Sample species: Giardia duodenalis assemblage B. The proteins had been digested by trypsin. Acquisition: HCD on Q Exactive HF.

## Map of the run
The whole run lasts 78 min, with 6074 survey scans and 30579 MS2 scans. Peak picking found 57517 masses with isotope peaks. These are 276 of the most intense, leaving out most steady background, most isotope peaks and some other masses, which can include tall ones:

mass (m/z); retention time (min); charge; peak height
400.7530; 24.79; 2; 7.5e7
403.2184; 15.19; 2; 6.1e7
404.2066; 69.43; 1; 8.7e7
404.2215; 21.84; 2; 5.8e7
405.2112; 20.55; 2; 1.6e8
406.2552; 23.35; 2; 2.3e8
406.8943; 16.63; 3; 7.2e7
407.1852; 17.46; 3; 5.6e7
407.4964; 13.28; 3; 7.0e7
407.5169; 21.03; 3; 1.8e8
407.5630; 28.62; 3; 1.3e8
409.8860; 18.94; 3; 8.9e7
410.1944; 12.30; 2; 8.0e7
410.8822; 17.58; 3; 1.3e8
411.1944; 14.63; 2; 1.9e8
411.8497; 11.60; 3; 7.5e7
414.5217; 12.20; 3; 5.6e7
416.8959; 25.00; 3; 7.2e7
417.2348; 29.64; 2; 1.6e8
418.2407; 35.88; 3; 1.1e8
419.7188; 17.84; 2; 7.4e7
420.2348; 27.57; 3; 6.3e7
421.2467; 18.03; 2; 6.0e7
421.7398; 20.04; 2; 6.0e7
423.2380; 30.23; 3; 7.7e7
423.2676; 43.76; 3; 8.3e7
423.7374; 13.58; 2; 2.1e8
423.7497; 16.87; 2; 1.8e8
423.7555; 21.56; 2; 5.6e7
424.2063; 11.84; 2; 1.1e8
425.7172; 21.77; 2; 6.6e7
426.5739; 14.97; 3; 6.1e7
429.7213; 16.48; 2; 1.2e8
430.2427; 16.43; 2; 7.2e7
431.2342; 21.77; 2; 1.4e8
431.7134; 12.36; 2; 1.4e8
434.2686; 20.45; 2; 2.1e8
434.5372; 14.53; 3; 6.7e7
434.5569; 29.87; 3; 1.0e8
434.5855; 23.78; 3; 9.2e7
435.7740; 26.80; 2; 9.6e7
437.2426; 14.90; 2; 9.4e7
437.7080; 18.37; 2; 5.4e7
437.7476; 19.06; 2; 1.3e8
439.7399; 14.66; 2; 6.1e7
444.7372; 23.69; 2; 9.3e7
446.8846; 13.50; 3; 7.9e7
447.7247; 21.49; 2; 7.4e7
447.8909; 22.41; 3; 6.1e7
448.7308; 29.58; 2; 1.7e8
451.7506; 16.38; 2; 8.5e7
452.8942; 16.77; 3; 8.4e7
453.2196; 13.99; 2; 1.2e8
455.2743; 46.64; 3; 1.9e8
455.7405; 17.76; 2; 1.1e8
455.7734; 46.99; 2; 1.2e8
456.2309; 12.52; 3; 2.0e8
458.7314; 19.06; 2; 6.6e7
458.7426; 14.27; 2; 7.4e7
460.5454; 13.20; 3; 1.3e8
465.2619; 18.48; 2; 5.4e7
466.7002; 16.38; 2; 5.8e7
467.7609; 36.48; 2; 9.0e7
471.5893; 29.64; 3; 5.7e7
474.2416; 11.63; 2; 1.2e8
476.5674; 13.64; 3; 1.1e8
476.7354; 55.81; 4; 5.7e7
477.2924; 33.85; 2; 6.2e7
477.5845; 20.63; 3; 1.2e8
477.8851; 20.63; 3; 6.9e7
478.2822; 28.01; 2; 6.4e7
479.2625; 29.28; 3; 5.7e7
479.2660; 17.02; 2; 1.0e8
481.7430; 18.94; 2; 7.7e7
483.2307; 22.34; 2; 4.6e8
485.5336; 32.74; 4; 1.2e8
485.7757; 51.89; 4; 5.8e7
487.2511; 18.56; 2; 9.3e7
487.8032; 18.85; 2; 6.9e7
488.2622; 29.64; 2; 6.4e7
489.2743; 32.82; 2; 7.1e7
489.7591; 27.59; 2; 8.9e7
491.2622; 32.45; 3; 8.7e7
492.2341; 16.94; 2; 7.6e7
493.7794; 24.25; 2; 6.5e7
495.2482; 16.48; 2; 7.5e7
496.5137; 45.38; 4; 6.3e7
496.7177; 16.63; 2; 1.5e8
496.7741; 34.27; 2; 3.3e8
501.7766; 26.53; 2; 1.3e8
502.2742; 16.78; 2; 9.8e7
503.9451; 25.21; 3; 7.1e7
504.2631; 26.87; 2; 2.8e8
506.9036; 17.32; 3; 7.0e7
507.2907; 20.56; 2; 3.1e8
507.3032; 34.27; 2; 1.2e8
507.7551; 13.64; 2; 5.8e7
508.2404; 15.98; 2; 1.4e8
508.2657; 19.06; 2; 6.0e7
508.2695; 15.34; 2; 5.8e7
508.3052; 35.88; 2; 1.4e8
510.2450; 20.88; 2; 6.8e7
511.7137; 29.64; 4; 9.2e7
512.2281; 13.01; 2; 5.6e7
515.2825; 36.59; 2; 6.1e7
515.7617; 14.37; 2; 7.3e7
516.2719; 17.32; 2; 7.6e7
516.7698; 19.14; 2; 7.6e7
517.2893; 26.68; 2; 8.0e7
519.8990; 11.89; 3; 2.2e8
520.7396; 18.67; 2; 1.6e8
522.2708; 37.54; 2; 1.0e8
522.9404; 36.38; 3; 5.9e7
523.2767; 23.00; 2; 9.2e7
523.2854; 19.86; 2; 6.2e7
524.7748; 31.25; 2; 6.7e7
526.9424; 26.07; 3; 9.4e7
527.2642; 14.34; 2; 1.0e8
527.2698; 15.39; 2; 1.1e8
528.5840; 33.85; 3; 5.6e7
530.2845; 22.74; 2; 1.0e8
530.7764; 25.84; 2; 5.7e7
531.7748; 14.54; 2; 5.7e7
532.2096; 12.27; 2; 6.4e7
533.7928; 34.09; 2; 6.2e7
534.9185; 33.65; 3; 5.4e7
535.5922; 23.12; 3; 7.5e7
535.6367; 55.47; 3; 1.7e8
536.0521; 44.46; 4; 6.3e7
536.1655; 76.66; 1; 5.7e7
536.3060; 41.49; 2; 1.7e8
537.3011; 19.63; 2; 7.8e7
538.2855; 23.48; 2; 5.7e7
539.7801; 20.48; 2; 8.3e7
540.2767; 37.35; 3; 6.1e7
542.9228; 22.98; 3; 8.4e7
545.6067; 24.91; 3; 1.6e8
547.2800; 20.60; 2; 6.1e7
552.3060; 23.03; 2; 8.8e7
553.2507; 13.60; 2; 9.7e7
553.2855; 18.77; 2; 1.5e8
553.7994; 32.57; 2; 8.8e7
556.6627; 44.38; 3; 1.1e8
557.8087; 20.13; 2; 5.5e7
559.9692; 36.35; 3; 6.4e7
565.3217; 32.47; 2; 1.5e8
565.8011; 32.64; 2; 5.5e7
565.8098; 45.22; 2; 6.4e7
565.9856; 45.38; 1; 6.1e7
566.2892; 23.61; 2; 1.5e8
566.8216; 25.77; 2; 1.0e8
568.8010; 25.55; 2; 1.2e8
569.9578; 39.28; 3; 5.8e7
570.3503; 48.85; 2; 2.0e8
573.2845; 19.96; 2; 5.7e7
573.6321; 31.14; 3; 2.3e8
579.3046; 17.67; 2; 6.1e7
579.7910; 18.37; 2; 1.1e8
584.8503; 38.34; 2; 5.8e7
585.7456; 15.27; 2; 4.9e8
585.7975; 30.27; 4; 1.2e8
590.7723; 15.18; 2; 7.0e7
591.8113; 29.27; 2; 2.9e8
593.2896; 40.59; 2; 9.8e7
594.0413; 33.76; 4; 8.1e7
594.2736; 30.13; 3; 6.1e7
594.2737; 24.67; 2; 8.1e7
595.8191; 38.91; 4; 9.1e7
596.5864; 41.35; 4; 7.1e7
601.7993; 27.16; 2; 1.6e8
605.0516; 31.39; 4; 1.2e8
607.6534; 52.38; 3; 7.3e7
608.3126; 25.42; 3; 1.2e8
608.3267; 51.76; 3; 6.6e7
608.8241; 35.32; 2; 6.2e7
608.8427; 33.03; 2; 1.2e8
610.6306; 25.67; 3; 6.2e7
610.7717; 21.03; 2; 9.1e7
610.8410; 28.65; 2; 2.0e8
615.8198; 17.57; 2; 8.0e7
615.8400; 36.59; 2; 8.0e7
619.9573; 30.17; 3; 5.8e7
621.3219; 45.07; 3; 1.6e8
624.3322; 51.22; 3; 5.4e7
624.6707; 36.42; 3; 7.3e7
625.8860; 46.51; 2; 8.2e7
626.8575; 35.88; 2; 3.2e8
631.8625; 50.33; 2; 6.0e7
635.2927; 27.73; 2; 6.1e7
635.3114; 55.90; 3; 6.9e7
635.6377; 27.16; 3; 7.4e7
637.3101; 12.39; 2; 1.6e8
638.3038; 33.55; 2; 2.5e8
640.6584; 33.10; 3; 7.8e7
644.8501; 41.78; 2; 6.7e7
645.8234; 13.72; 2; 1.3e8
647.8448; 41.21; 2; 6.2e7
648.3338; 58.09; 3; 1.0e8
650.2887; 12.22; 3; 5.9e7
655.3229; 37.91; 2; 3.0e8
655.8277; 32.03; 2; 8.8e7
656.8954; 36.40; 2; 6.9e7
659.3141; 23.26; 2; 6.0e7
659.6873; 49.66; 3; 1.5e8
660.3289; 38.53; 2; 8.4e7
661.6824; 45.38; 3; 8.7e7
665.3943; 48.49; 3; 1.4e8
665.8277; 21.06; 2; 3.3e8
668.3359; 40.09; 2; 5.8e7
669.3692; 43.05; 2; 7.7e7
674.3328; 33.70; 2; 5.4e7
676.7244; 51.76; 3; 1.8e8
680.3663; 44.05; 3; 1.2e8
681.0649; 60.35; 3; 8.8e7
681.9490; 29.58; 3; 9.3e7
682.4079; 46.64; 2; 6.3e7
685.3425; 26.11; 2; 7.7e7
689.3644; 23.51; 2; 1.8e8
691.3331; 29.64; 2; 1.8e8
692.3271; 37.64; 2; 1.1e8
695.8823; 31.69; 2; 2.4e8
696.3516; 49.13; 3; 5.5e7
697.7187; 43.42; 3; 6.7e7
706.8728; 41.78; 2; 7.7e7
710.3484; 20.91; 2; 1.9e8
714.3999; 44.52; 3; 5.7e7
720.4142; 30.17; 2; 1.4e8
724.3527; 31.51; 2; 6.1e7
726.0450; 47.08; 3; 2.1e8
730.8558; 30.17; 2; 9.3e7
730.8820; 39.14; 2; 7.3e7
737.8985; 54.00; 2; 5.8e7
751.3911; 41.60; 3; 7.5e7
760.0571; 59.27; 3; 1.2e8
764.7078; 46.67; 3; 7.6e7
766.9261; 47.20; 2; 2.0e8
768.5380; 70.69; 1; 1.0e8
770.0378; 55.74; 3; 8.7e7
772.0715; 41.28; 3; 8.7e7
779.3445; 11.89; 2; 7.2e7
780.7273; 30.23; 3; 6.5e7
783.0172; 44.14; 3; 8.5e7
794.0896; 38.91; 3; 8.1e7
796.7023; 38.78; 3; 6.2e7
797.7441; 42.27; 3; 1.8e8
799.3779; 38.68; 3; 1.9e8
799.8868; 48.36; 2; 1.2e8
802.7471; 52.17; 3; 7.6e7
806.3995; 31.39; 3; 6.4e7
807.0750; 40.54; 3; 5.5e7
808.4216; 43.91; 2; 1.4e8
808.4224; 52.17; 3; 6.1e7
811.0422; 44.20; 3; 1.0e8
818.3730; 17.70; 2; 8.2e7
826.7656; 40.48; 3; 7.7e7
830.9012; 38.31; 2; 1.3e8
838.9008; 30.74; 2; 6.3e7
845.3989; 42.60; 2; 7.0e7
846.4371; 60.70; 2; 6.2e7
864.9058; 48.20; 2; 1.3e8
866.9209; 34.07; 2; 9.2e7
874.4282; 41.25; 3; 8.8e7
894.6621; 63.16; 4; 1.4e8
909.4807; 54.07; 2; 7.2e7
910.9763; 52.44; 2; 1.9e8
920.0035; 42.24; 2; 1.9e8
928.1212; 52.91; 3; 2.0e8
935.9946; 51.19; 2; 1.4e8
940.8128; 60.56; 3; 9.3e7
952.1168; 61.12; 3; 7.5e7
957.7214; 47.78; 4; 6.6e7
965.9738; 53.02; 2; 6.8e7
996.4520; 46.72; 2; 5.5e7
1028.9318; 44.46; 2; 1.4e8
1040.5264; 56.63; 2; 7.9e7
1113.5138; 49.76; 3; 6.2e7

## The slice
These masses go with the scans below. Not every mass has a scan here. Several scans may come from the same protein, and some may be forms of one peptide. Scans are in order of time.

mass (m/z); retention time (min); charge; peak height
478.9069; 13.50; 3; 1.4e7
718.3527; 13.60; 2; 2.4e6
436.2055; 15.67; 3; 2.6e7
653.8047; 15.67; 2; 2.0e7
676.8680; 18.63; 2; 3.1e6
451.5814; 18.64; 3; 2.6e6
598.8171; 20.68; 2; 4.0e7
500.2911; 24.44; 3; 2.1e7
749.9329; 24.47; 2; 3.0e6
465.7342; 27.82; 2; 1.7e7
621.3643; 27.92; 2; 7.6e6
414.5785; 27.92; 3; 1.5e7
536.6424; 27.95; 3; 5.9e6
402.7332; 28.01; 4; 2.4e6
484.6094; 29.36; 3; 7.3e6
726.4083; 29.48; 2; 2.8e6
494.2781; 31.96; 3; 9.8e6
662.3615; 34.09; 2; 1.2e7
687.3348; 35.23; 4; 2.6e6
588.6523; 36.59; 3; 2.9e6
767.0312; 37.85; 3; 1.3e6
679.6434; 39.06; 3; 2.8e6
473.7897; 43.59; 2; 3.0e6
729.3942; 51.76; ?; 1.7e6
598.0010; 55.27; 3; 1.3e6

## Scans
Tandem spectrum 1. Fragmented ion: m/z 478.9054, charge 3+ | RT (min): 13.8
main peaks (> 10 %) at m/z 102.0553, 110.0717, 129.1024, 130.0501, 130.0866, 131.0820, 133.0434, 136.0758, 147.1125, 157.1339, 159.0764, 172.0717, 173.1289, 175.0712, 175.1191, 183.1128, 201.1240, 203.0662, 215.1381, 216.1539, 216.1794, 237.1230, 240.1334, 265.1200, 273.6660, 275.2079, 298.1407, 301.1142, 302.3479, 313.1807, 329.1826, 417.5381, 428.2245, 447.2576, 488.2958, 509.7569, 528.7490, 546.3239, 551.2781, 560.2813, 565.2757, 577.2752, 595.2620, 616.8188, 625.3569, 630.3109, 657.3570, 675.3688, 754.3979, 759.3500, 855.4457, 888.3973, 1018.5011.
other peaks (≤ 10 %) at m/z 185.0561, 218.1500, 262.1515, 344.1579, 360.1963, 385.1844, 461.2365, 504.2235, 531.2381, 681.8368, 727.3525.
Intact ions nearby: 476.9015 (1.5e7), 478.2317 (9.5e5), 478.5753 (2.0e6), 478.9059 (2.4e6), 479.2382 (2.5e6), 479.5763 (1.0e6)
Ion assignments:
147.11 → y1 +K
488.30 → y4 +GQR
625.36 → y5 +H
313.18 → y5^2+
754.40 → y6 +E
855.45 → y7 +T
428.22 → y7^2+
1018.50 → y8 +Y
509.76 → y8^2+
560.28 → y9^2+ +T
616.82 → y10^2+ +L
203.07 → b2 +DS
129.10 → y1-18
130.09 → y1-17
551.28 → y9-18^2+
185.06 → b2-18
298.14 → b3-18
175.07 → a2
102.06 → immonium E
110.07 → immonium H
136.08 → immonium Y
Sequence: DSLTYTEHGQRK (high)
Source protein: Histone H4 (QR46_4848, A0A132NMD7)
Likely interfering peptide: ASEKDVEEVGDKK, charge 3, m/z 478.58; its peaks: b2 159.08, y2 275.21, y4 447.26, b5 531.24, y5 546.32, b6 630.31, y6 675.37, b7 759.35, b8 888.40

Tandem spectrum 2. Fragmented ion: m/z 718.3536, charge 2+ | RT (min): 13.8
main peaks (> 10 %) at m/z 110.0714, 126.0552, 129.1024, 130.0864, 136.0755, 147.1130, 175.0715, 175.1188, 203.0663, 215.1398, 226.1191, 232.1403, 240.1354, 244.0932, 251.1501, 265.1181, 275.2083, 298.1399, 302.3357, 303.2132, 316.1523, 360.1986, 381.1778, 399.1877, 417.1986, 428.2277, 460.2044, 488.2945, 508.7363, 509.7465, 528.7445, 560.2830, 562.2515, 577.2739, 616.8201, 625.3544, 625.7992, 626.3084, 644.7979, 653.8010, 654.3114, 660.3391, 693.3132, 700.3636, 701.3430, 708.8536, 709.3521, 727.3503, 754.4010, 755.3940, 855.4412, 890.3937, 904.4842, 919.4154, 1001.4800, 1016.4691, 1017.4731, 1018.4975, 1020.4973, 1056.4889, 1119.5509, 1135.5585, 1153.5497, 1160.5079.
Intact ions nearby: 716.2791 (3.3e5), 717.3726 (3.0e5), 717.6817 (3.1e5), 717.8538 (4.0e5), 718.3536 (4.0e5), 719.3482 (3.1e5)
Ion assignments:
147.11 → y1 +K
303.21 → y2 +R
488.29 → y4 +GQ
625.35 → y5 +H
754.40 → y6 +E
855.44 → y7 +T
428.23 → y7^2+
1018.50 → y8 +Y
1119.55 → y9 +T
560.28 → y9^2+
616.82 → y10^2+ +L
660.34 → y11^2+ +S
203.07 → b2 +DS
316.15 → b3 +L
417.20 → b4 +T
644.80 → b11^2+
129.10 → y1-18
130.09 → y1-17
1001.48 → y8-17
298.14 → b3-18
399.19 → b4-18
562.25 → b5-18
175.07 → a2
708.85 → prec-18^2+
709.35 → prec-17^2+
215.14 → internal LT
265.12 → internal TY
110.07 → immonium H
136.08 → immonium Y
Sequence: DSLTYTEHGQRK picked at isotope +1 (high)
Source protein: Histone H4 (QR46_4848, A0A132NMD7)

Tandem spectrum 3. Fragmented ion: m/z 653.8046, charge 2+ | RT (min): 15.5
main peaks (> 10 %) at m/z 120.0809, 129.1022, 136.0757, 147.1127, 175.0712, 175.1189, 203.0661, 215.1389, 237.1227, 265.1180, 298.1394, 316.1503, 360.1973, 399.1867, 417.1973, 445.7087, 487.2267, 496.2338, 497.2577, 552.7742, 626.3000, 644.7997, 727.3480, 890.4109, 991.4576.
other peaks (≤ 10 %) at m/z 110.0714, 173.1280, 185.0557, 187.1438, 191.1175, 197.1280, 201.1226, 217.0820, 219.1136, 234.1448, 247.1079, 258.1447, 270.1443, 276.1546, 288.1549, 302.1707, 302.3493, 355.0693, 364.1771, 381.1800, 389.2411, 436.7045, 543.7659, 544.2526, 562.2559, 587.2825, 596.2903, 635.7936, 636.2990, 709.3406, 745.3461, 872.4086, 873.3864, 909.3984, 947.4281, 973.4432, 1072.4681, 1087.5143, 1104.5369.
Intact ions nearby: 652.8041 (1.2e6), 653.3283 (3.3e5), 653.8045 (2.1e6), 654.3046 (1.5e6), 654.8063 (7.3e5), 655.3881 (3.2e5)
Compared with scan 1, the neutral mass is about 128.10 Da lighter. Recurring here: that scan's b2. Shifted by that mass, divided by the ion's charge: that scan's y4 to 360.20 (y3 here), y5 to 497.26 (y4 here), y6 to 626.30 (y5 here), y7 to 727.35 (y6 here), y7^2+ to 364.18 (y6^2+ here).
Ion assignments:
175.12 → y1 +R
360.20 → y3 +GQ
497.26 → y4 +H
626.30 → y5 +E
727.35 → y6 +T
364.18 → y6^2+
890.41 → y7 +Y
445.71 → y7^2+
991.46 → y8 +T
496.23 → y8^2+
1104.54 → y9 +L
552.77 → y9^2+
596.29 → y10^2+ +S
203.07 → b2 +DS
316.15 → b3 +L
417.20 → b4 +T
709.34 → y6-18
872.41 → y7-18
873.39 → y7-17
436.70 → y7-18^2+
973.44 → y8-18
487.23 → y8-18^2+
1087.51 → y9-17
543.77 → y9-18^2+
587.28 → y10-18^2+
185.06 → b2-18
298.14 → b3-18
399.19 → b4-18
562.26 → b5-18
175.07 → a2
288.15 → a3
644.80 → prec-18^2+
173.13 → internal SL-28
187.14 → internal LT-28
197.13 → internal LT-18
201.12 → internal SL
215.14 → internal LT
237.12 → internal TY-28
247.11 → internal TY-18
265.12 → internal TY
302.17 → internal SLT
110.07 → immonium H
136.08 → immonium Y
Sequence: DSLTYTEHGQR (high)
Source protein: Histone H4 (QR46_4848, A0A132NMD7)

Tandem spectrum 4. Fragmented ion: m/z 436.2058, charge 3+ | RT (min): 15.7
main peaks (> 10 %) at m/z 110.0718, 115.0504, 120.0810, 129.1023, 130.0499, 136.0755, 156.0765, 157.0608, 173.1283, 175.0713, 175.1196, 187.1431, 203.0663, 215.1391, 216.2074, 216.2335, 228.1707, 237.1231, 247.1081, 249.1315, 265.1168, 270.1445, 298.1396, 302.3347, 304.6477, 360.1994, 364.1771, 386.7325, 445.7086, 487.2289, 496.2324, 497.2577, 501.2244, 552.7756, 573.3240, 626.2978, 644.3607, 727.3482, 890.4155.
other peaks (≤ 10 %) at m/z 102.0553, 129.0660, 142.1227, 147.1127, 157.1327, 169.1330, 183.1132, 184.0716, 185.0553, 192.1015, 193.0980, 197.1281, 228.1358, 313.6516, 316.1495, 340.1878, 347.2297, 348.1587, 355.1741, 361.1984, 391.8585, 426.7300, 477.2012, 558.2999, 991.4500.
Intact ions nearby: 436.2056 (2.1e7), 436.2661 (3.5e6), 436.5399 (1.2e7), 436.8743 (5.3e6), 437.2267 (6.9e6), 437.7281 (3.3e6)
The same neutral mass as scan 3, at another charge and at about the same time. Shared peaks include scan 3's y5, y6, y6^2+, y7, y7^2+, y8, y8^2+ and y9^2+.
Ion assignments:
175.12 → y1 +R
360.20 → y3 +GQ
497.26 → y4 +H
249.13 → y4^2+
626.30 → y5 +E
313.65 → y5^2+
727.35 → y6 +T
364.18 → y6^2+
890.42 → y7 +Y
445.71 → y7^2+
991.45 → y8 +T
496.23 → y8^2+
552.78 → y9^2+ +L
203.07 → b2 +DS
316.15 → b3 +L
304.65 → y5-18^2+
355.17 → y6-18^2+
487.23 → y8-18^2+
185.06 → b2-18
298.14 → b3-18
175.07 → a2
187.14 → internal LT-28
197.13 → internal LT-18
215.14 → internal LT
237.12 → internal TY-28
247.11 → internal TY-18
265.12 → internal TY
102.06 → immonium E
110.07 → immonium H
136.08 → immonium Y
Sequence: DSLTYTEHGQR (high)
Source protein: Histone H4 (QR46_4848, A0A132NMD7)

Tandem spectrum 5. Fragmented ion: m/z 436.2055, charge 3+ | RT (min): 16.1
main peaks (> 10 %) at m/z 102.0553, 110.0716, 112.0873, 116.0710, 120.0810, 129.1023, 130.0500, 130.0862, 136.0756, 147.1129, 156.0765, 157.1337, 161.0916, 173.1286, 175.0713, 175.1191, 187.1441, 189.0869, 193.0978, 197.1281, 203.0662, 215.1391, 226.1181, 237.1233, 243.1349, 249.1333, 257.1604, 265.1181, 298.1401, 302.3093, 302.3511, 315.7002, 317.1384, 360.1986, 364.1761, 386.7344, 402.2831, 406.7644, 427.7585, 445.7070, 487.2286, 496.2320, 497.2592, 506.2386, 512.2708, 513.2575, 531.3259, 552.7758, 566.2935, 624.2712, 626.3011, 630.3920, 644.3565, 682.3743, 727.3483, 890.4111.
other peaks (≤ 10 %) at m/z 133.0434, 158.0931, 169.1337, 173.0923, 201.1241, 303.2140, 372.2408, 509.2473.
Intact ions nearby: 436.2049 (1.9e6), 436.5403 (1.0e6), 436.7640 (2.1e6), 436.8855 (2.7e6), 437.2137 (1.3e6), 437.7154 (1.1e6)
Same neutral mass as scan 3, in a different charge state. The peaks in common include scan 3's y4, y5, y6, y6^2+, y7, y7^2+, y8^2+ and y9^2+.
Ion assignments:
175.12 → y1 +R
360.20 → y3 +GQ
497.26 → y4 +H
249.13 → y4^2+
626.30 → y5 +E
727.35 → y6 +T
364.18 → y6^2+
890.41 → y7 +Y
445.71 → y7^2+
496.23 → y8^2+ +T
552.78 → y9^2+ +L
203.07 → b2 +DS
158.09 → y1-17
487.23 → y8-18^2+
298.14 → b3-18
175.07 → a2
102.06 → immonium E
110.07 → immonium H
112.09 → immonium R-17
136.08 → immonium Y
Sequence: DSLTYTEHGQR (high)
Source protein: Histone H4 (QR46_4848, A0A132NMD7)

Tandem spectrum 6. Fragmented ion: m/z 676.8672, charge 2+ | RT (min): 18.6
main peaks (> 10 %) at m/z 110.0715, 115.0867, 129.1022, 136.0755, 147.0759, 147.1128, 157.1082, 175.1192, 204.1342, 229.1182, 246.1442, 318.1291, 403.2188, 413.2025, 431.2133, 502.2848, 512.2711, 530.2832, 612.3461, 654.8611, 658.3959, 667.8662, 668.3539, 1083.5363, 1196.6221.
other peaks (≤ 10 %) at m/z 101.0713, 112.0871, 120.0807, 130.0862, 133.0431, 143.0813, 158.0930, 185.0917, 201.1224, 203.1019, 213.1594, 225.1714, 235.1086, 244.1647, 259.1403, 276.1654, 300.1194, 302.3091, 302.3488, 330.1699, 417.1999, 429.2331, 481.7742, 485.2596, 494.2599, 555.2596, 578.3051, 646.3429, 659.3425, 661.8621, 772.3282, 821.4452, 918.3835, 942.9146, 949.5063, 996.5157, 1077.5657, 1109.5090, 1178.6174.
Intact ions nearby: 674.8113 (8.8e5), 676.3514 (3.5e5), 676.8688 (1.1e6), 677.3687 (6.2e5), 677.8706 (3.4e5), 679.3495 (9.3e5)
Ion assignments:
175.12 → y1 +R
276.17 → y2 +T
996.52 → y8
1083.54 → y9 +S
1196.62 → y10 +I
658.40 → b6
821.45 → b7 +Y
949.51 → b8 +Q
1077.57 → b9 +Q
1178.62 → b10 +T
157.11 → y1-18
158.09 → y1-17
259.14 → y2-17
530.28 → b9-18^2+
667.87 → prec-18^2+
668.35 → prec-17^2+
101.07 → immonium Q
112.09 → immonium R-17
136.08 → immonium Y
Sequence: RISSTIYQQTR (high)
Source protein: Histone H4 (QR46_4848, A0A132NMD7)

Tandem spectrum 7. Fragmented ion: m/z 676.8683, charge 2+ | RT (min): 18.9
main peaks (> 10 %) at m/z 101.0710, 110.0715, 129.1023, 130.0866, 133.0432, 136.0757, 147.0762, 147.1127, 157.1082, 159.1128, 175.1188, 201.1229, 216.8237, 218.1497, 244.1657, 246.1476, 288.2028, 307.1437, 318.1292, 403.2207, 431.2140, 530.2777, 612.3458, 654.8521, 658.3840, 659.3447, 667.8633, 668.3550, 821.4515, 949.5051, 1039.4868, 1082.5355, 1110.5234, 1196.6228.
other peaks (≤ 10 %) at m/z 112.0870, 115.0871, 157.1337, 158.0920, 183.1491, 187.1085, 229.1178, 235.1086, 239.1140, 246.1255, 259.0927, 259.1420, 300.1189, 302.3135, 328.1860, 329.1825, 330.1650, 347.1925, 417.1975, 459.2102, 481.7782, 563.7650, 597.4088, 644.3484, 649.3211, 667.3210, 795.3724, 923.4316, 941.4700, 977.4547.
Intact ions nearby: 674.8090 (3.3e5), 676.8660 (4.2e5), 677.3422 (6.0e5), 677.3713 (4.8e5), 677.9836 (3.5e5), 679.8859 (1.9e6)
Same precursor as scan 6 and at about the same time. Recurring here: that scan's b6, b7, b8, y1 and y10.
Ion assignments:
175.12 → y1 +R
1196.62 → y10
658.38 → b6
821.45 → b7 +Y
949.51 → b8 +Q
157.11 → y1-18
158.09 → y1-17
259.14 → y2-17
530.28 → b9-18^2+
667.86 → prec-18^2+
668.36 → prec-17^2+
101.07 → immonium Q
112.09 → immonium R-17
136.08 → immonium Y
Sequence: RISSTIYQQTR (high)
Source protein: Histone H4 (QR46_4848, A0A132NMD7)

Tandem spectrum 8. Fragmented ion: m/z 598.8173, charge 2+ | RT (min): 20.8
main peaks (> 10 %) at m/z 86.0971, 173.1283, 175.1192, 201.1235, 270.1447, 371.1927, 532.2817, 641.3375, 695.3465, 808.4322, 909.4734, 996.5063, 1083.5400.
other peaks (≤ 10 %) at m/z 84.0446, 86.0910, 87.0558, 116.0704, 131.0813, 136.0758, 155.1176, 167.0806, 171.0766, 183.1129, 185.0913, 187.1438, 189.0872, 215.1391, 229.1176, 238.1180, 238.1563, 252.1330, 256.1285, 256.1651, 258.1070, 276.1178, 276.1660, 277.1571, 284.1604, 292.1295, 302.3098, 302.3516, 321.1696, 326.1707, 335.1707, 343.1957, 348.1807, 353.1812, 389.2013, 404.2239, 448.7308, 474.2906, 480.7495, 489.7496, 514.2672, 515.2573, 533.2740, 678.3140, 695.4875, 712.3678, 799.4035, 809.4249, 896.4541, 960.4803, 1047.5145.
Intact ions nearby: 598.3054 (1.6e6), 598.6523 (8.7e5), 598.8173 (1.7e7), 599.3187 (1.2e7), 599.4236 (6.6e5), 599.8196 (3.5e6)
Against scan 6, this peptide measures about 156.10 Da lighter. Shared peaks include that scan's y1, y2, y8 and y9.
Ion assignments:
175.12 → y1 +R
276.17 → y2 +T
404.22 → y3 +Q
532.28 → y4 +Q
695.35 → y5 +Y
348.18 → y5^2+
808.43 → y6 +I
909.47 → y7 +T
996.51 → y8 +S
1083.54 → y9 +S
201.12 → b2 +IS
389.20 → b4 +ST
514.27 → y4-18
515.26 → y4-17
678.31 → y5-17
489.75 → y8-18^2+
533.27 → y9-18^2+
183.11 → b2-18
270.14 → b3-18
371.19 → b4-18
173.13 → a2
171.08 → internal ST-18
187.14 → internal TI-28
189.09 → internal ST
215.14 → internal TI
258.11 → internal SST-18
276.12 → internal SST
292.13 → internal YQ
84.04 → immonium Q-17
86.10 → immonium L/I
136.08 → immonium Y
Sequence: ISSTIYQQTR (high)
Source protein: Histone H4 (QR46_4848, A0A132NMD7)

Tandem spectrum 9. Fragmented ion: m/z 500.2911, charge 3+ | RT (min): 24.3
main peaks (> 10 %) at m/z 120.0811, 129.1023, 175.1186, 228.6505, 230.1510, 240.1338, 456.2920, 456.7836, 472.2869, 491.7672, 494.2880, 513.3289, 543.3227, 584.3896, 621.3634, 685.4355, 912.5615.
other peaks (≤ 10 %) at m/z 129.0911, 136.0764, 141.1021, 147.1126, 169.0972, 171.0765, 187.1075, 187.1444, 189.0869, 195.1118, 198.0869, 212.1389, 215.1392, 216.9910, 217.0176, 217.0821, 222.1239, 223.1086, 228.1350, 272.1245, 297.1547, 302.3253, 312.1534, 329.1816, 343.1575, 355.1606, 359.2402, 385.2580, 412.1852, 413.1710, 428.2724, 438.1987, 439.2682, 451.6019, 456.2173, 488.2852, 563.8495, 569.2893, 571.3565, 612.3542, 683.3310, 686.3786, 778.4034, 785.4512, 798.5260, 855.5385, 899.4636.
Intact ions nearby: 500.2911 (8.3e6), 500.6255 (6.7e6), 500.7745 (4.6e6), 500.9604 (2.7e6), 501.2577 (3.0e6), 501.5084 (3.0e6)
Ion assignments:
175.12 → y1 +R
359.24 → y3 +AI
456.29 → y4 +P
228.65 → y4^2+
584.39 → y5 +K
685.44 → y6 +T
798.53 → y7 +I
855.54 → y8 +G
428.27 → y8^2+
912.56 → y9 +G
456.78 → y9^2+
513.33 → y10^2+ +L
563.85 → y11^2+ +T
621.36 → y12^2+ +D
439.27 → y4-17
612.35 → y12-18^2+
240.13 → b2-18
355.16 → b3-18
569.29 → b5-18
683.33 → b7-18
230.15 → a2
494.29 → prec-18^3+
141.10 → internal PA-28
169.10 → internal PA
187.14 → internal TL-28
189.09 → internal DT-28
215.14 → internal TL
217.08 → internal DT
228.14 → internal LGG
329.18 → internal TLGG
Sequence: EKDTLGGITKPAIR (high)
Source protein: Histone H4 (QR46_4848, A0A132NMD7)

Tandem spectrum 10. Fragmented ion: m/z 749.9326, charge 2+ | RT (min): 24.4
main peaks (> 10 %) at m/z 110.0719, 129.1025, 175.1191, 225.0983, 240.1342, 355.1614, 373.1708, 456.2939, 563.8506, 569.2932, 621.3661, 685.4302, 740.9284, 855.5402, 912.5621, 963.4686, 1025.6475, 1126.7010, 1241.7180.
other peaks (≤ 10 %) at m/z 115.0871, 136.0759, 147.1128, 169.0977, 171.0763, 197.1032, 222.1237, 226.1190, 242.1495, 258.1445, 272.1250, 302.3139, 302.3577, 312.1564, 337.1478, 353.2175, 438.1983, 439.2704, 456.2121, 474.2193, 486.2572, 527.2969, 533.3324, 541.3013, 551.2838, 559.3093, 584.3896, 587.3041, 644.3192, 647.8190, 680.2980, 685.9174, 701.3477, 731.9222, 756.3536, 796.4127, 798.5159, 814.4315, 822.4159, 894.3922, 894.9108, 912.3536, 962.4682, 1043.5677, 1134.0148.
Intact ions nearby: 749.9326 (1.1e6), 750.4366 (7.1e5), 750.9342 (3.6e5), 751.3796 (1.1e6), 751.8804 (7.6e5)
The same neutral mass as scan 9, in a different charge state and at about the same time. Recurring here: scan 9's y4, y5, y6, y7, y8, y9, y11^2+ and y12^2+.
Ion assignments:
175.12 → y1 +R
456.29 → y4 +PAI
584.39 → y5 +K
685.43 → y6 +T
798.52 → y7 +I
855.54 → y8 +G
912.56 → y9 +G
1025.65 → y10 +L
1126.70 → y11 +T
563.85 → y11^2+
1241.72 → y12 +D
621.37 → y12^2+
258.14 → b2 +EK
373.17 → b3 +D
474.22 → b4 +T
587.30 → b5 +L
644.32 → b6 +G
701.35 → b7 +G
814.43 → b8 +I
1043.57 → b10 +TK
439.27 → y4-17
240.13 → b2-18
355.16 → b3-18
456.21 → b4-18
569.29 → b5-18
796.41 → b8-18
559.31 → a5
740.93 → prec-18^2+
169.10 → internal PA
Sequence: EKDTLGGITKPAIR (high)
Source protein: Histone H4 (QR46_4848, A0A132NMD7)

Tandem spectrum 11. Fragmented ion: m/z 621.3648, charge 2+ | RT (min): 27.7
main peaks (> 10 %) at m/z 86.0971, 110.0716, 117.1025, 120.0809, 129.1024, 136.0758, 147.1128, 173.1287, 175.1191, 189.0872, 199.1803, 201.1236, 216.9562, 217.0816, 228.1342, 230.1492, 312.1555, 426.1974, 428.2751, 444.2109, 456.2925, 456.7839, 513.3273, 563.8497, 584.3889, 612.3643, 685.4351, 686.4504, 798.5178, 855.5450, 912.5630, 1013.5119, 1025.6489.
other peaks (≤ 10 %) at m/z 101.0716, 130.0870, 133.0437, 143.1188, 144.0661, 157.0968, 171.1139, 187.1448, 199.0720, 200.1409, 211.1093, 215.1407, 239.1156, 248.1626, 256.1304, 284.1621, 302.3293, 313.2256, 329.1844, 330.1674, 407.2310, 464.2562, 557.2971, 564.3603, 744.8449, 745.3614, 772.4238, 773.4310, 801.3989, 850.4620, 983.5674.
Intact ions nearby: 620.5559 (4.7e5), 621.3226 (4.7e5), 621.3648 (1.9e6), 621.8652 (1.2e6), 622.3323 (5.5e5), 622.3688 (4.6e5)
Against scan 10, the neutral mass is about 257.14 Da lighter. Shared peaks include scan 10's y4, y5, y6, y7, y8, y9, y10 and y11^2+. Shifted by that mass: scan 10's b4 to 217.08 (b2 here), b5 to 330.17 (b3 here), b7 to 444.21 (b5 here), b8 to 557.30 (b6 here).
Ion assignments:
175.12 → y1 +R
456.29 → y4 +PAI
584.39 → y5 +K
685.44 → y6 +T
798.52 → y7 +I
855.55 → y8 +G
428.28 → y8^2+
912.56 → y9 +G
456.78 → y9^2+
1025.65 → y10 +L
513.33 → y10^2+
563.85 → y11^2+ +T
217.08 → b2 +DT
330.17 → b3 +L
444.21 → b5 +GG
557.30 → b6 +I
199.07 → b2-18
312.16 → b3-18
426.20 → b5-18
189.09 → a2
612.36 → prec-18^2+
143.12 → internal LG-28
171.11 → internal LG
187.14 → internal TL-28
215.14 → internal TL
228.13 → internal LGG
230.15 → internal TK
329.18 → internal TLGG
86.10 → immonium L/I
Sequence: DTLGGITKPAIR (high)
Source protein: Histone H4 (QR46_4848, A0A132NMD7)

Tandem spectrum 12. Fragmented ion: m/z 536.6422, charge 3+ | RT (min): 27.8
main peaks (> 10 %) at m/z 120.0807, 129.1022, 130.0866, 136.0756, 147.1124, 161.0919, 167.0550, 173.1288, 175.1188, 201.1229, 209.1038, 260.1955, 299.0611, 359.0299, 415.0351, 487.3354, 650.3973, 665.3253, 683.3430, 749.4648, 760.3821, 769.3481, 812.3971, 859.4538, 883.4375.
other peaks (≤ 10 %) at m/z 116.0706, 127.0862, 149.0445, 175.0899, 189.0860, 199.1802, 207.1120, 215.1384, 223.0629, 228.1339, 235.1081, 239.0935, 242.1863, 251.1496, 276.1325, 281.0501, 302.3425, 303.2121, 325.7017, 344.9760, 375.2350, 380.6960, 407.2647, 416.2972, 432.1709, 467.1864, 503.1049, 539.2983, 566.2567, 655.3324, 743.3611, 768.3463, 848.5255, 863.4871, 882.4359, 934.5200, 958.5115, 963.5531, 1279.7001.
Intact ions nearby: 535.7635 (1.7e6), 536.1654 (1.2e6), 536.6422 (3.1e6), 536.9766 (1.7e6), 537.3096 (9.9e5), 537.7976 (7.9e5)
Ion assignments:
175.12 → y1 +R
303.21 → y2 +K
416.30 → y3 +L
487.34 → y4 +A
650.40 → y5 +Y
325.70 → y5^2+
749.46 → y6 +V
375.24 → y6^2+
848.53 → y7 +V
963.55 → y8 +D
1279.70 → y11 +TSQ
760.38 → b7
380.70 → b7^2+
859.45 → b8 +V
958.51 → b9 +V
743.36 → b7-17
432.17 → internal TSQD
136.08 → immonium Y
Sequence: KTVTSQDVVYALKR (high)
Source protein: Histone H4 (QR46_4848, A0A132NMD7)

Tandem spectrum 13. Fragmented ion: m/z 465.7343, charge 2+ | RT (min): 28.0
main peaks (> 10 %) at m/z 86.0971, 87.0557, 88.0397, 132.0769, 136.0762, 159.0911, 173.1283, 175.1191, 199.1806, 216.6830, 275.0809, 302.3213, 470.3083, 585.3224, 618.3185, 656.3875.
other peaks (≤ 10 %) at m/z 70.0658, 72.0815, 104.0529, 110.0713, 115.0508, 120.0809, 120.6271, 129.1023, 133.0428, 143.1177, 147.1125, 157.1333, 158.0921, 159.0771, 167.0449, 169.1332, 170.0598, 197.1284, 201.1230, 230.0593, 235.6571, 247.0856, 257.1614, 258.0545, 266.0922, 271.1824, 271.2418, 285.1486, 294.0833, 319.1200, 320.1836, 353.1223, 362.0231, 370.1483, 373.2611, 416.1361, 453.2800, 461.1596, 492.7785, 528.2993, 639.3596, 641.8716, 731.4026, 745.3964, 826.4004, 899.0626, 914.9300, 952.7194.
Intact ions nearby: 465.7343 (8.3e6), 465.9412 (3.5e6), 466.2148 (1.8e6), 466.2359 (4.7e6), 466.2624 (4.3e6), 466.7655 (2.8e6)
Ion assignments:
175.12 → y1 +R
470.31 → y4 +PVV
235.66 → y4^2+
656.39 → y5 +W
275.08 → b2 +NC(+57.02)
461.16 → b3 +W
158.09 → y1-17
257.16 → y2-17
453.28 → y4-17
639.36 → y5-17
320.18 → y5-17^2+
258.05 → b2-17
87.06 → a1
247.09 → a2
169.13 → internal PV-28
197.13 → internal PV
70.07 → immonium P
72.08 → immonium V
133.04 → immonium C(cam)
159.09 → immonium W
Sequence: NC(+57.02)WPVVR (high)

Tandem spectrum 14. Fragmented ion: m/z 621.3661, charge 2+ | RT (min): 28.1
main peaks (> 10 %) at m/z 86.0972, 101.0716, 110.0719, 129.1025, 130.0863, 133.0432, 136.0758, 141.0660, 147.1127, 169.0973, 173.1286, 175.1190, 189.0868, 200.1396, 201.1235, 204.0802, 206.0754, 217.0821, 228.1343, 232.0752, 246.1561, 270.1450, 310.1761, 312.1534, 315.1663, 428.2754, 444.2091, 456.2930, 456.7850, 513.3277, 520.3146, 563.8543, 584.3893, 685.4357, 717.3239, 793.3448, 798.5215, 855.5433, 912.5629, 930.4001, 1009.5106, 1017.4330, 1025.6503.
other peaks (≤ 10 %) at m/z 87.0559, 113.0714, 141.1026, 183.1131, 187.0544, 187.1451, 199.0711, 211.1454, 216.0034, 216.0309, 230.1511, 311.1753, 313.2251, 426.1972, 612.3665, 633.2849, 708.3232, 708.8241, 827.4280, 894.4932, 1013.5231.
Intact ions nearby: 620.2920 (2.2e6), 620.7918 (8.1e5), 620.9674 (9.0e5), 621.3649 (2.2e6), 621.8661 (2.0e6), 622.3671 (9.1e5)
Same precursor as scan 11 and at about the same time. The peaks in common include scan 11's y7, y8, y8^2+, y9, y9^2+, y10, y10^2+ and y11^2+.
Ion assignments:
175.12 → y1 +R
456.29 → y4 +PAI
584.39 → y5 +K
685.44 → y6 +T
798.52 → y7 +I
855.54 → y8 +G
428.28 → y8^2+
912.56 → y9 +G
456.79 → y9^2+
1025.65 → y10 +L
513.33 → y10^2+
563.85 → y11^2+ +T
217.08 → b2 +DT
444.21 → b5 +LGG
199.07 → b2-18
312.15 → b3-18
426.20 → b5-18
189.09 → a2
141.10 → internal PA-28
169.10 → internal PA
228.13 → internal LGG
230.15 → internal TK
86.10 → immonium L/I
Sequence: DTLGGITKPAIR (high)
Source protein: Histone H4 (QR46_4848, A0A132NMD7)

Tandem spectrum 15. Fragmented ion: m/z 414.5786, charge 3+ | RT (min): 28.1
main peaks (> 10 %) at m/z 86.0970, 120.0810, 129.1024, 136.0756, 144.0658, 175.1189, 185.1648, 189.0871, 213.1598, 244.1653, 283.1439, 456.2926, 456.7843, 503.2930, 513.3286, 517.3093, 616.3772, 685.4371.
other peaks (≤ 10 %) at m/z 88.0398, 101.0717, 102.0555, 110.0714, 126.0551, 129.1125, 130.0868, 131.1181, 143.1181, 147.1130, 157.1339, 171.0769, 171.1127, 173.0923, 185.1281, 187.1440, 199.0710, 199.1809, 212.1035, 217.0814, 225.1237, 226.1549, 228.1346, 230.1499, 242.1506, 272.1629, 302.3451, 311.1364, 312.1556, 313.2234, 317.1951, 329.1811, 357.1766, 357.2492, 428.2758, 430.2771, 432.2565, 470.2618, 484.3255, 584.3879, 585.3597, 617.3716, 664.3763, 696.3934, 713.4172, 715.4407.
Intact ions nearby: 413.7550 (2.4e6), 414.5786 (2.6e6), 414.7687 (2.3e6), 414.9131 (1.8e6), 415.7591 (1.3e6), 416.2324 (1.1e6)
Same neutral mass as scan 11, in a different charge state and at about the same time. Shared peaks include that scan's b2, y1, y4, y5, y6, y8^2+, y9^2+ and y10^2+.
Ion assignments:
175.12 → y1 +R
456.29 → y4 +PAI
584.39 → y5 +K
685.44 → y6 +T
428.28 → y8^2+ +GI
456.78 → y9^2+ +G
513.33 → y10^2+ +L
217.08 → b2 +DT
199.07 → b2-18
312.16 → b3-18
88.04 → a1
189.09 → a2
228.13 → internal LGG
272.16 → internal TLG
329.18 → internal TLGG
86.10 → immonium L/I
129.11 → immonium R
Sequence: DTLGGITKPAIR (high)
Source protein: Histone H4 (QR46_4848, A0A132NMD7)
Likely interfering peptide: IQDLLPK, charge 2, m/z 413.75; its peaks: y1 147.11, b2 242.15, y2 244.17, b3 357.18, y3 357.25, b4 470.26, y5 585.36, y6 713.42

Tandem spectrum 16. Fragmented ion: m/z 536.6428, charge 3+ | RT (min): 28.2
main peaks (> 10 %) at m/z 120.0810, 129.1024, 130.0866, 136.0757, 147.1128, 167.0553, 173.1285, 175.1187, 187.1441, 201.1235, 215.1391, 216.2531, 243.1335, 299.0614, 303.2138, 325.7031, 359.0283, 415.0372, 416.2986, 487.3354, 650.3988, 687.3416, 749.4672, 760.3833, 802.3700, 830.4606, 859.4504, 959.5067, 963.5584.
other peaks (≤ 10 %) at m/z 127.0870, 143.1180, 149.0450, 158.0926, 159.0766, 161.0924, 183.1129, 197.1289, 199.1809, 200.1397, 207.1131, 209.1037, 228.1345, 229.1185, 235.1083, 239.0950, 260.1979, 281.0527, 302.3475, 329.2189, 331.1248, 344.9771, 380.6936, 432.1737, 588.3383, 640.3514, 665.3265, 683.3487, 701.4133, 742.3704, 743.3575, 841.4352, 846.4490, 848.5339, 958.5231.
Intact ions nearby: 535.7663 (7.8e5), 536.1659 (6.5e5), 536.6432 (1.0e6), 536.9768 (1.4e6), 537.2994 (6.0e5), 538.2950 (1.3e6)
Same precursor as scan 12 and at about the same time. Recurring here: that scan's y2, y3, y4, y5, y5^2+, y6, y7 and y8.
Ion assignments:
175.12 → y1 +R
303.21 → y2 +K
416.30 → y3 +L
487.34 → y4 +A
650.40 → y5 +Y
325.70 → y5^2+
749.47 → y6 +V
848.53 → y7 +V
963.56 → y8 +D
640.35 → y11^2+ +TSQ
329.22 → b3 +KTV
760.38 → b7
380.69 → b7^2+
859.45 → b8 +V
958.52 → b9 +V
158.09 → y1-17
200.14 → y3-17^2+
742.37 → b7-18
743.36 → b7-17
841.44 → b8-18
173.13 → internal TV-28
183.11 → internal TV-18
201.12 → internal TV
207.11 → internal YA-28
235.11 → internal YA
331.12 → internal SQD
432.17 → internal TSQD
136.08 → immonium Y
Sequence: KTVTSQDVVYALKR (high)
Source protein: Histone H4 (QR46_4848, A0A132NMD7)

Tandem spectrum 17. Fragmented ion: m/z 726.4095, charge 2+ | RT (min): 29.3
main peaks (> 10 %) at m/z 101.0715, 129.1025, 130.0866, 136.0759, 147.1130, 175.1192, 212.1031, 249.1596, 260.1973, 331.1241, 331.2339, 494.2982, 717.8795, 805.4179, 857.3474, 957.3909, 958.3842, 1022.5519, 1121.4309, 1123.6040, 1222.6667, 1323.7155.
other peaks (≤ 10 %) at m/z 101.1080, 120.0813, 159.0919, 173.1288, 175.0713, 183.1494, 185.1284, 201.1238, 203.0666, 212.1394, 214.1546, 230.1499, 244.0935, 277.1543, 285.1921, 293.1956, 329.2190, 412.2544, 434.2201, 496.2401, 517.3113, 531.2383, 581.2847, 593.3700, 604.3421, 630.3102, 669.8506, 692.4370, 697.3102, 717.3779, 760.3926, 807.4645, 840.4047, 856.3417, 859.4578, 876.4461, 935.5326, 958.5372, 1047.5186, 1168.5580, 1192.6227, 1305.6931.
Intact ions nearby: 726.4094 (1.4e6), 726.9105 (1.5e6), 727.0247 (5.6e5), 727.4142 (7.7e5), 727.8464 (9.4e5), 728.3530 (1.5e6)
Relative to scan 12, this peptide measures about 156.10 Da lighter. The peaks in common include that scan's b7 and b8. Moved by the same mass: scan 12's y2 to 147.11 (y1 here), y3 to 260.20 (y2 here), y4 to 331.23 (y3 here), y5 to 494.30 (y4 here), y6 to 593.37 (y5 here).
Ion assignments:
147.11 → y1 +K
260.20 → y2 +L
331.23 → y3 +A
494.30 → y4 +Y
593.37 → y5 +V
692.44 → y6 +V
807.46 → y7 +D
935.53 → y8 +Q
1022.55 → y9 +S
1123.60 → y10 +T
1222.67 → y11 +V
1323.72 → y12 +T
230.15 → b2 +KT
329.22 → b3 +V
760.39 → b7
859.46 → b8 +V
1192.62 → b11 +VYA
1305.69 → b12 +L
129.10 → y1-18
130.09 → y1-17
212.14 → b2-18
412.25 → b4-18
101.11 → a1
173.13 → internal TV-28
185.13 → internal AL
201.12 → internal TV
244.09 → internal QD
101.07 → immonium Q
136.08 → immonium Y
Sequence: KTVTSQDVVYALK (high)
Source protein: Histone H4 (QR46_4848, A0A132NMD7)
Likely interfering peptide: SDQYTC(+57.02)DFC(+57.02)VR, charge 2, m/z 725.79; its peaks: y1 175.12, b2 203.07, b3 331.12, y3 434.22, y4 581.28, y6 856.34, y7 957.39

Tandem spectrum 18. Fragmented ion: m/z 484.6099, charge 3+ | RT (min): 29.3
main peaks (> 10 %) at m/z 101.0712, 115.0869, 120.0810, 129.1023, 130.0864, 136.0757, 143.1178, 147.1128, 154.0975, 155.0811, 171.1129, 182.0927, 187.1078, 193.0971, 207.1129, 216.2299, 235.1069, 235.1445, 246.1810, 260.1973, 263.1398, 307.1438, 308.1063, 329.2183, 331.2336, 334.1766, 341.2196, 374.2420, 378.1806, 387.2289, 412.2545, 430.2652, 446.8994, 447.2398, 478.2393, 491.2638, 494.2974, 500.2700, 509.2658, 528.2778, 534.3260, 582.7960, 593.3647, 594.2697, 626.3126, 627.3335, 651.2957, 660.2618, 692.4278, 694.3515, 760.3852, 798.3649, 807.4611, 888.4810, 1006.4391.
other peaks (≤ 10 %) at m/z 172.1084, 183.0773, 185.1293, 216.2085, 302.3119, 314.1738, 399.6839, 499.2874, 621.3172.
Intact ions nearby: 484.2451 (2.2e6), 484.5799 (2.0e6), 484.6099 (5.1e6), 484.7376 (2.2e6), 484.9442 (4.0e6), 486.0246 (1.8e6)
Same neutral mass as scan 17, at another charge and at about the same time. Shared peaks include that scan's b7, y1, y2, y3, y4, y5, y6 and y7.
Ion assignments:
147.11 → y1 +K
260.20 → y2 +L
331.23 → y3 +A
494.30 → y4 +Y
593.36 → y5 +V
692.43 → y6 +V
807.46 → y7 +D
329.22 → b3 +KTV
430.27 → b4 +T
760.39 → b7 +SQD
129.10 → y1-18
130.09 → y1-17
412.25 → b4-18
499.29 → b5-18
500.27 → b5-17
314.17 → b6-18^2+
334.18 → internal VYA
101.07 → immonium Q
136.08 → immonium Y
Sequence: KTVTSQDVVYALK (high)
Source protein: Histone H4 (QR46_4848, A0A132NMD7)

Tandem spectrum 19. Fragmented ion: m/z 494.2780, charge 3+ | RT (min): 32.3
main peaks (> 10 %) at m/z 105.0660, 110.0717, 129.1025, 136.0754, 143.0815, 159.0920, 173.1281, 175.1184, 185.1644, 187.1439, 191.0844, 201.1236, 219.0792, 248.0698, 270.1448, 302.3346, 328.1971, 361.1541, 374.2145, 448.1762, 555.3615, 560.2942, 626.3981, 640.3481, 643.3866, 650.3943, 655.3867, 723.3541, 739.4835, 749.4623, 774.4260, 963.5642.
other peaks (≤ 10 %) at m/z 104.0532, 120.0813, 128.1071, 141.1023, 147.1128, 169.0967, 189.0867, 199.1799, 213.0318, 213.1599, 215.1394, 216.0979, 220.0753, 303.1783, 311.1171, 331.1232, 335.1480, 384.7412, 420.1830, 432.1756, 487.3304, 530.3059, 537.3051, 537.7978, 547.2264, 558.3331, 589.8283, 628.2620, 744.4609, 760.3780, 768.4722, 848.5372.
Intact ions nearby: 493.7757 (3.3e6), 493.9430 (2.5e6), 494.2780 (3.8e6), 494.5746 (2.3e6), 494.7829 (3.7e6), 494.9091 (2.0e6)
Ion assignments:
175.12 → y1 +R
487.33 → y4 +ALK
650.39 → y5 +Y
749.46 → y6 +V
848.54 → y7 +V
963.56 → y8 +D
589.83 → y10^2+ +SQ
640.35 → y11^2+ +T
201.12 → b2 +TV
537.31 → y9-18^2+
537.80 → y9-17^2+
173.13 → a2
331.12 → internal SQD
136.08 → immonium Y
Sequence: TVTSQDVVYALKR picked at isotope +1 (high)
Source protein: Histone H4 (QR46_4848, A0A132NMD7)

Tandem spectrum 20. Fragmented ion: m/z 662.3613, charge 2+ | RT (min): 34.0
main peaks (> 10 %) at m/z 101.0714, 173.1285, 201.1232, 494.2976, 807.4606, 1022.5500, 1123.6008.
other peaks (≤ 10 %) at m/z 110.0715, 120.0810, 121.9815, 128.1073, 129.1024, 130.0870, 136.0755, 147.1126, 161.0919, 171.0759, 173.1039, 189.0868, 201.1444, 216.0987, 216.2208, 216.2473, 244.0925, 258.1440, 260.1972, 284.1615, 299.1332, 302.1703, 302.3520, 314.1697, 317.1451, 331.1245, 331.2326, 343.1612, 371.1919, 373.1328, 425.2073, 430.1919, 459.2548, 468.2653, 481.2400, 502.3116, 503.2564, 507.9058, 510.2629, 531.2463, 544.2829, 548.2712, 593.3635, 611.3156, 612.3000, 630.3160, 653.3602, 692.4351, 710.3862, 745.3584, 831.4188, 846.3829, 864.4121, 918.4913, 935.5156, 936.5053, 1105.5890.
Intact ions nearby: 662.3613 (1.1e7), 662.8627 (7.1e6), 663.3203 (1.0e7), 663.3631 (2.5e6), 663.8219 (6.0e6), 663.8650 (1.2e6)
Compared with scan 17, this peptide measures about 128.10 Da lighter. The peaks in common include that scan's y3, y4, y5, y6, y7, y8, y9 and y10. Shifted by that mass: scan 17's b3 to 201.12 (b2 here).
Ion assignments:
147.11 → y1 +K
260.20 → y2 +L
331.23 → y3 +A
494.30 → y4 +Y
593.36 → y5 +V
692.44 → y6 +V
807.46 → y7 +D
935.52 → y8 +Q
468.27 → y8^2+
1022.55 → y9 +S
1123.60 → y10 +T
201.12 → b2 +TV
302.17 → b3 +T
129.10 → y1-18
130.09 → y1-17
918.49 → y8-17
459.25 → y8-18^2+
1105.59 → y10-18
284.16 → b3-18
371.19 → b4-18
173.13 → a2
653.36 → prec-18^2+
161.09 → internal TS-28
171.08 → internal TS-18
189.09 → internal TS
216.10 → internal SQ
244.09 → internal QD
299.13 → internal TSQ-18
314.17 → internal DVV
317.15 → internal TSQ
331.12 → internal SQD
343.16 → internal QDV
430.19 → internal SQDV
101.07 → immonium Q
136.08 → immonium Y
Sequence: TVTSQDVVYALK (high)
Source protein: Histone H4 (QR46_4848, A0A132NMD7)

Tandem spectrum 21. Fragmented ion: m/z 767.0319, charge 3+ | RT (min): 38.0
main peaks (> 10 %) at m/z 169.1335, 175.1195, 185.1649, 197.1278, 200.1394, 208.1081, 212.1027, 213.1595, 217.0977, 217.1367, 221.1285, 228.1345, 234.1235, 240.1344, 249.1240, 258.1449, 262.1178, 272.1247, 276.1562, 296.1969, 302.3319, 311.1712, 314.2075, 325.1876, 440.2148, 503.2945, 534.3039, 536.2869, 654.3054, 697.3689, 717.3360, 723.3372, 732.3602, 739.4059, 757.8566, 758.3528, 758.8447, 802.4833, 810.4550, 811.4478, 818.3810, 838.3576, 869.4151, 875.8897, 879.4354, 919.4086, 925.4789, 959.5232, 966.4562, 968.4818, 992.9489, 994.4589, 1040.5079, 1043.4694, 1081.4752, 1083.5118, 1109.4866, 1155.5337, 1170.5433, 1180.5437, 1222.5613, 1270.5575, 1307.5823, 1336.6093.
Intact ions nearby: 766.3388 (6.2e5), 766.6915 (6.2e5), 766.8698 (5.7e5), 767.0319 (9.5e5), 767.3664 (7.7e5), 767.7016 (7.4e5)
Ion assignments:
276.16 → y2 +EK
723.34 → y6
838.36 → y7 +D
966.46 → y8 +K
1081.48 → y9 +D
1180.54 → y10 +V
197.13 → b2 +VP
258.14 → y2-18
717.34 → y13-18^2+
818.38 → y15-17^2+
875.89 → y16-17^2+
919.41 → y17-17^2+
992.95 → y18-17^2+
1043.47 → y19-17^2+
169.13 → a2
296.20 → internal TIV-18
314.21 → internal TIV
Sequence: VPTFSDSNGTIVDKDGFNEEK (fairly high)
Likely interfering peptide: NFDDDDIYPVYR, charge 2, m/z 766.34; its peaks: y1 175.12, b2 262.12, y4 534.30, y5 697.37, y6 810.46, y7 925.48, y8 1040.51, y9 1155.53, y10 1270.56

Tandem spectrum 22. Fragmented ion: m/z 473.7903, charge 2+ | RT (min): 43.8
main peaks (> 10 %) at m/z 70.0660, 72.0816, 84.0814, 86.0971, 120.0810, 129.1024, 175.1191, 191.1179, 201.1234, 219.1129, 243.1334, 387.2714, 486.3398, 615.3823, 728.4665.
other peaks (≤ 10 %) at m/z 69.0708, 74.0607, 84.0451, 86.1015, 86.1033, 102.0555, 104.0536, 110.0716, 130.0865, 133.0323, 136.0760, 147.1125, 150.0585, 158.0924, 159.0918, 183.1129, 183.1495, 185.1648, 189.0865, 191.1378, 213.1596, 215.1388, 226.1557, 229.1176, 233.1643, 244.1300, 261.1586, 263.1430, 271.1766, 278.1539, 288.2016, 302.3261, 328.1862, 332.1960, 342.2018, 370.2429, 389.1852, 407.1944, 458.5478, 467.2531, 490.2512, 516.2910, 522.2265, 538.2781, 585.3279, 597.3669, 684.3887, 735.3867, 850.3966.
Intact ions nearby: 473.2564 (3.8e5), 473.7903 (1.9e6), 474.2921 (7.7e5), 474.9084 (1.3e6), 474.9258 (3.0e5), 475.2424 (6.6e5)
Ion assignments:
175.12 → y1 +R
288.20 → y2 +L
387.27 → y3 +V
486.34 → y4 +V
615.38 → y5 +E
728.47 → y6 +L
219.11 → b2 +AF
332.20 → b3 +L
158.09 → y1-17
271.18 → y2-17
370.24 → y3-17
597.37 → y5-18
191.12 → a2
185.16 → internal VL-28
201.12 → internal EV-28
213.16 → internal VL
215.14 → internal LE-28
229.12 → internal EV
233.16 → internal FL-28
243.13 → internal LE
261.16 → internal FL
328.19 → internal EVV
342.20 → internal LEV
72.08 → immonium V
84.05 → immonium E-18
86.10 → immonium L/I
102.06 → immonium E
120.08 → immonium F
Sequence: AFLEVVLR (high)
Source protein: Histone H4 (QR46_4848, A0A132NMD7)

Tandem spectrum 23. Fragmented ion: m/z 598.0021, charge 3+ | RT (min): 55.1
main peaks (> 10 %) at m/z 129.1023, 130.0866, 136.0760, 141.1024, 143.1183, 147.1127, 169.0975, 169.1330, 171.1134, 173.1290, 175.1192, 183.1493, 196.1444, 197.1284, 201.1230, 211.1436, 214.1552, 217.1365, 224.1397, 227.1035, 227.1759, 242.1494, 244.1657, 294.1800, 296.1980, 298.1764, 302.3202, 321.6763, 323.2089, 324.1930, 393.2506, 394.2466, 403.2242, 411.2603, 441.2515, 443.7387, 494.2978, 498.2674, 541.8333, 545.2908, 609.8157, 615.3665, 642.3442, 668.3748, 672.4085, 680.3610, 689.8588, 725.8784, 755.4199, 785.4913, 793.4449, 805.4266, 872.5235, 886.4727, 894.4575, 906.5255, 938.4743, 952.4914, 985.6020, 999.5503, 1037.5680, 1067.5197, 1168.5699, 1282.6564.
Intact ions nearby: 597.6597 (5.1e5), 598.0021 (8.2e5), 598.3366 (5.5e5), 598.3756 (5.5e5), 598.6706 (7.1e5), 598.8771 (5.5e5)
Ion assignments:
147.11 → y1 +K
294.18 → y2 +F
494.30 → y4 +SL
680.36 → y6 +GE
793.44 → y7 +L
906.53 → y8 +I
1037.57 → y9 +M
545.29 → b5
642.34 → b6 +P
321.68 → b6^2+
755.42 → b7 +I
886.47 → b8 +M
443.74 → b8^2+
999.55 → b9 +I
129.10 → y1-18
130.09 → y1-17
Sequence: TKVSEPIMILGESLFK (high)

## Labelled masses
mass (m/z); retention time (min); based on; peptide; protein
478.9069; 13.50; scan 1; DSLTYTEHGQRK; Histone H4 (A0A132NMD7)
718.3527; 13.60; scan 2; DSLTYTEHGQRK picked at isotope +1; Histone H4 (A0A132NMD7)
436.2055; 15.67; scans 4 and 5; DSLTYTEHGQR; Histone H4 (A0A132NMD7)
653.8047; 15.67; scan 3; DSLTYTEHGQR; Histone H4 (A0A132NMD7)
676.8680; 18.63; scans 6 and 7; RISSTIYQQTR; Histone H4 (A0A132NMD7)
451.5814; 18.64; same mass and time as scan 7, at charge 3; RISSTIYQQTR; Histone H4 (A0A132NMD7)
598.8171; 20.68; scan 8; ISSTIYQQTR; Histone H4 (A0A132NMD7)
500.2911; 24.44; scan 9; EKDTLGGITKPAIR; Histone H4 (A0A132NMD7)
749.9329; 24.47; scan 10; EKDTLGGITKPAIR; Histone H4 (A0A132NMD7)
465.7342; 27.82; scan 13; NC(+57.02)WPVVR; -
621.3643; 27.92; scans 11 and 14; DTLGGITKPAIR; Histone H4 (A0A132NMD7)
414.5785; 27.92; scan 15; DTLGGITKPAIR; Histone H4 (A0A132NMD7)
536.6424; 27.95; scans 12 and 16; KTVTSQDVVYALKR; Histone H4 (A0A132NMD7)
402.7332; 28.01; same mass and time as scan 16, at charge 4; KTVTSQDVVYALKR; Histone H4 (A0A132NMD7)
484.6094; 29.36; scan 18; KTVTSQDVVYALK; Histone H4 (A0A132NMD7)
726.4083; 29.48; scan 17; KTVTSQDVVYALK; Histone H4 (A0A132NMD7)
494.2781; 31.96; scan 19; TVTSQDVVYALKR picked at isotope +1; Histone H4 (A0A132NMD7)
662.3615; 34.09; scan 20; TVTSQDVVYALK; Histone H4 (A0A132NMD7)
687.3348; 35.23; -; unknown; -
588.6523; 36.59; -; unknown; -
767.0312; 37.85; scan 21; VPTFSDSNGTIVDKDGFNEEK; -
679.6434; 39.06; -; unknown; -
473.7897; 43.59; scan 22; AFLEVVLR; Histone H4 (A0A132NMD7)
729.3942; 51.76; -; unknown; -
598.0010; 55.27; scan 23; TKVSEPIMILGESLFK; -

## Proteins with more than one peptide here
- Scans 1, 2, 3, 4, 5, 6, 7, 8, 9, 10, 11, 12, 14, 15, 16, 17, 18, 19, 20 and 22: 11 peptides of Histone H4 (QR46_4848, A0A132NMD7). These scans cover residues 19-32, 42-52 and 57-89 of its 99 residues.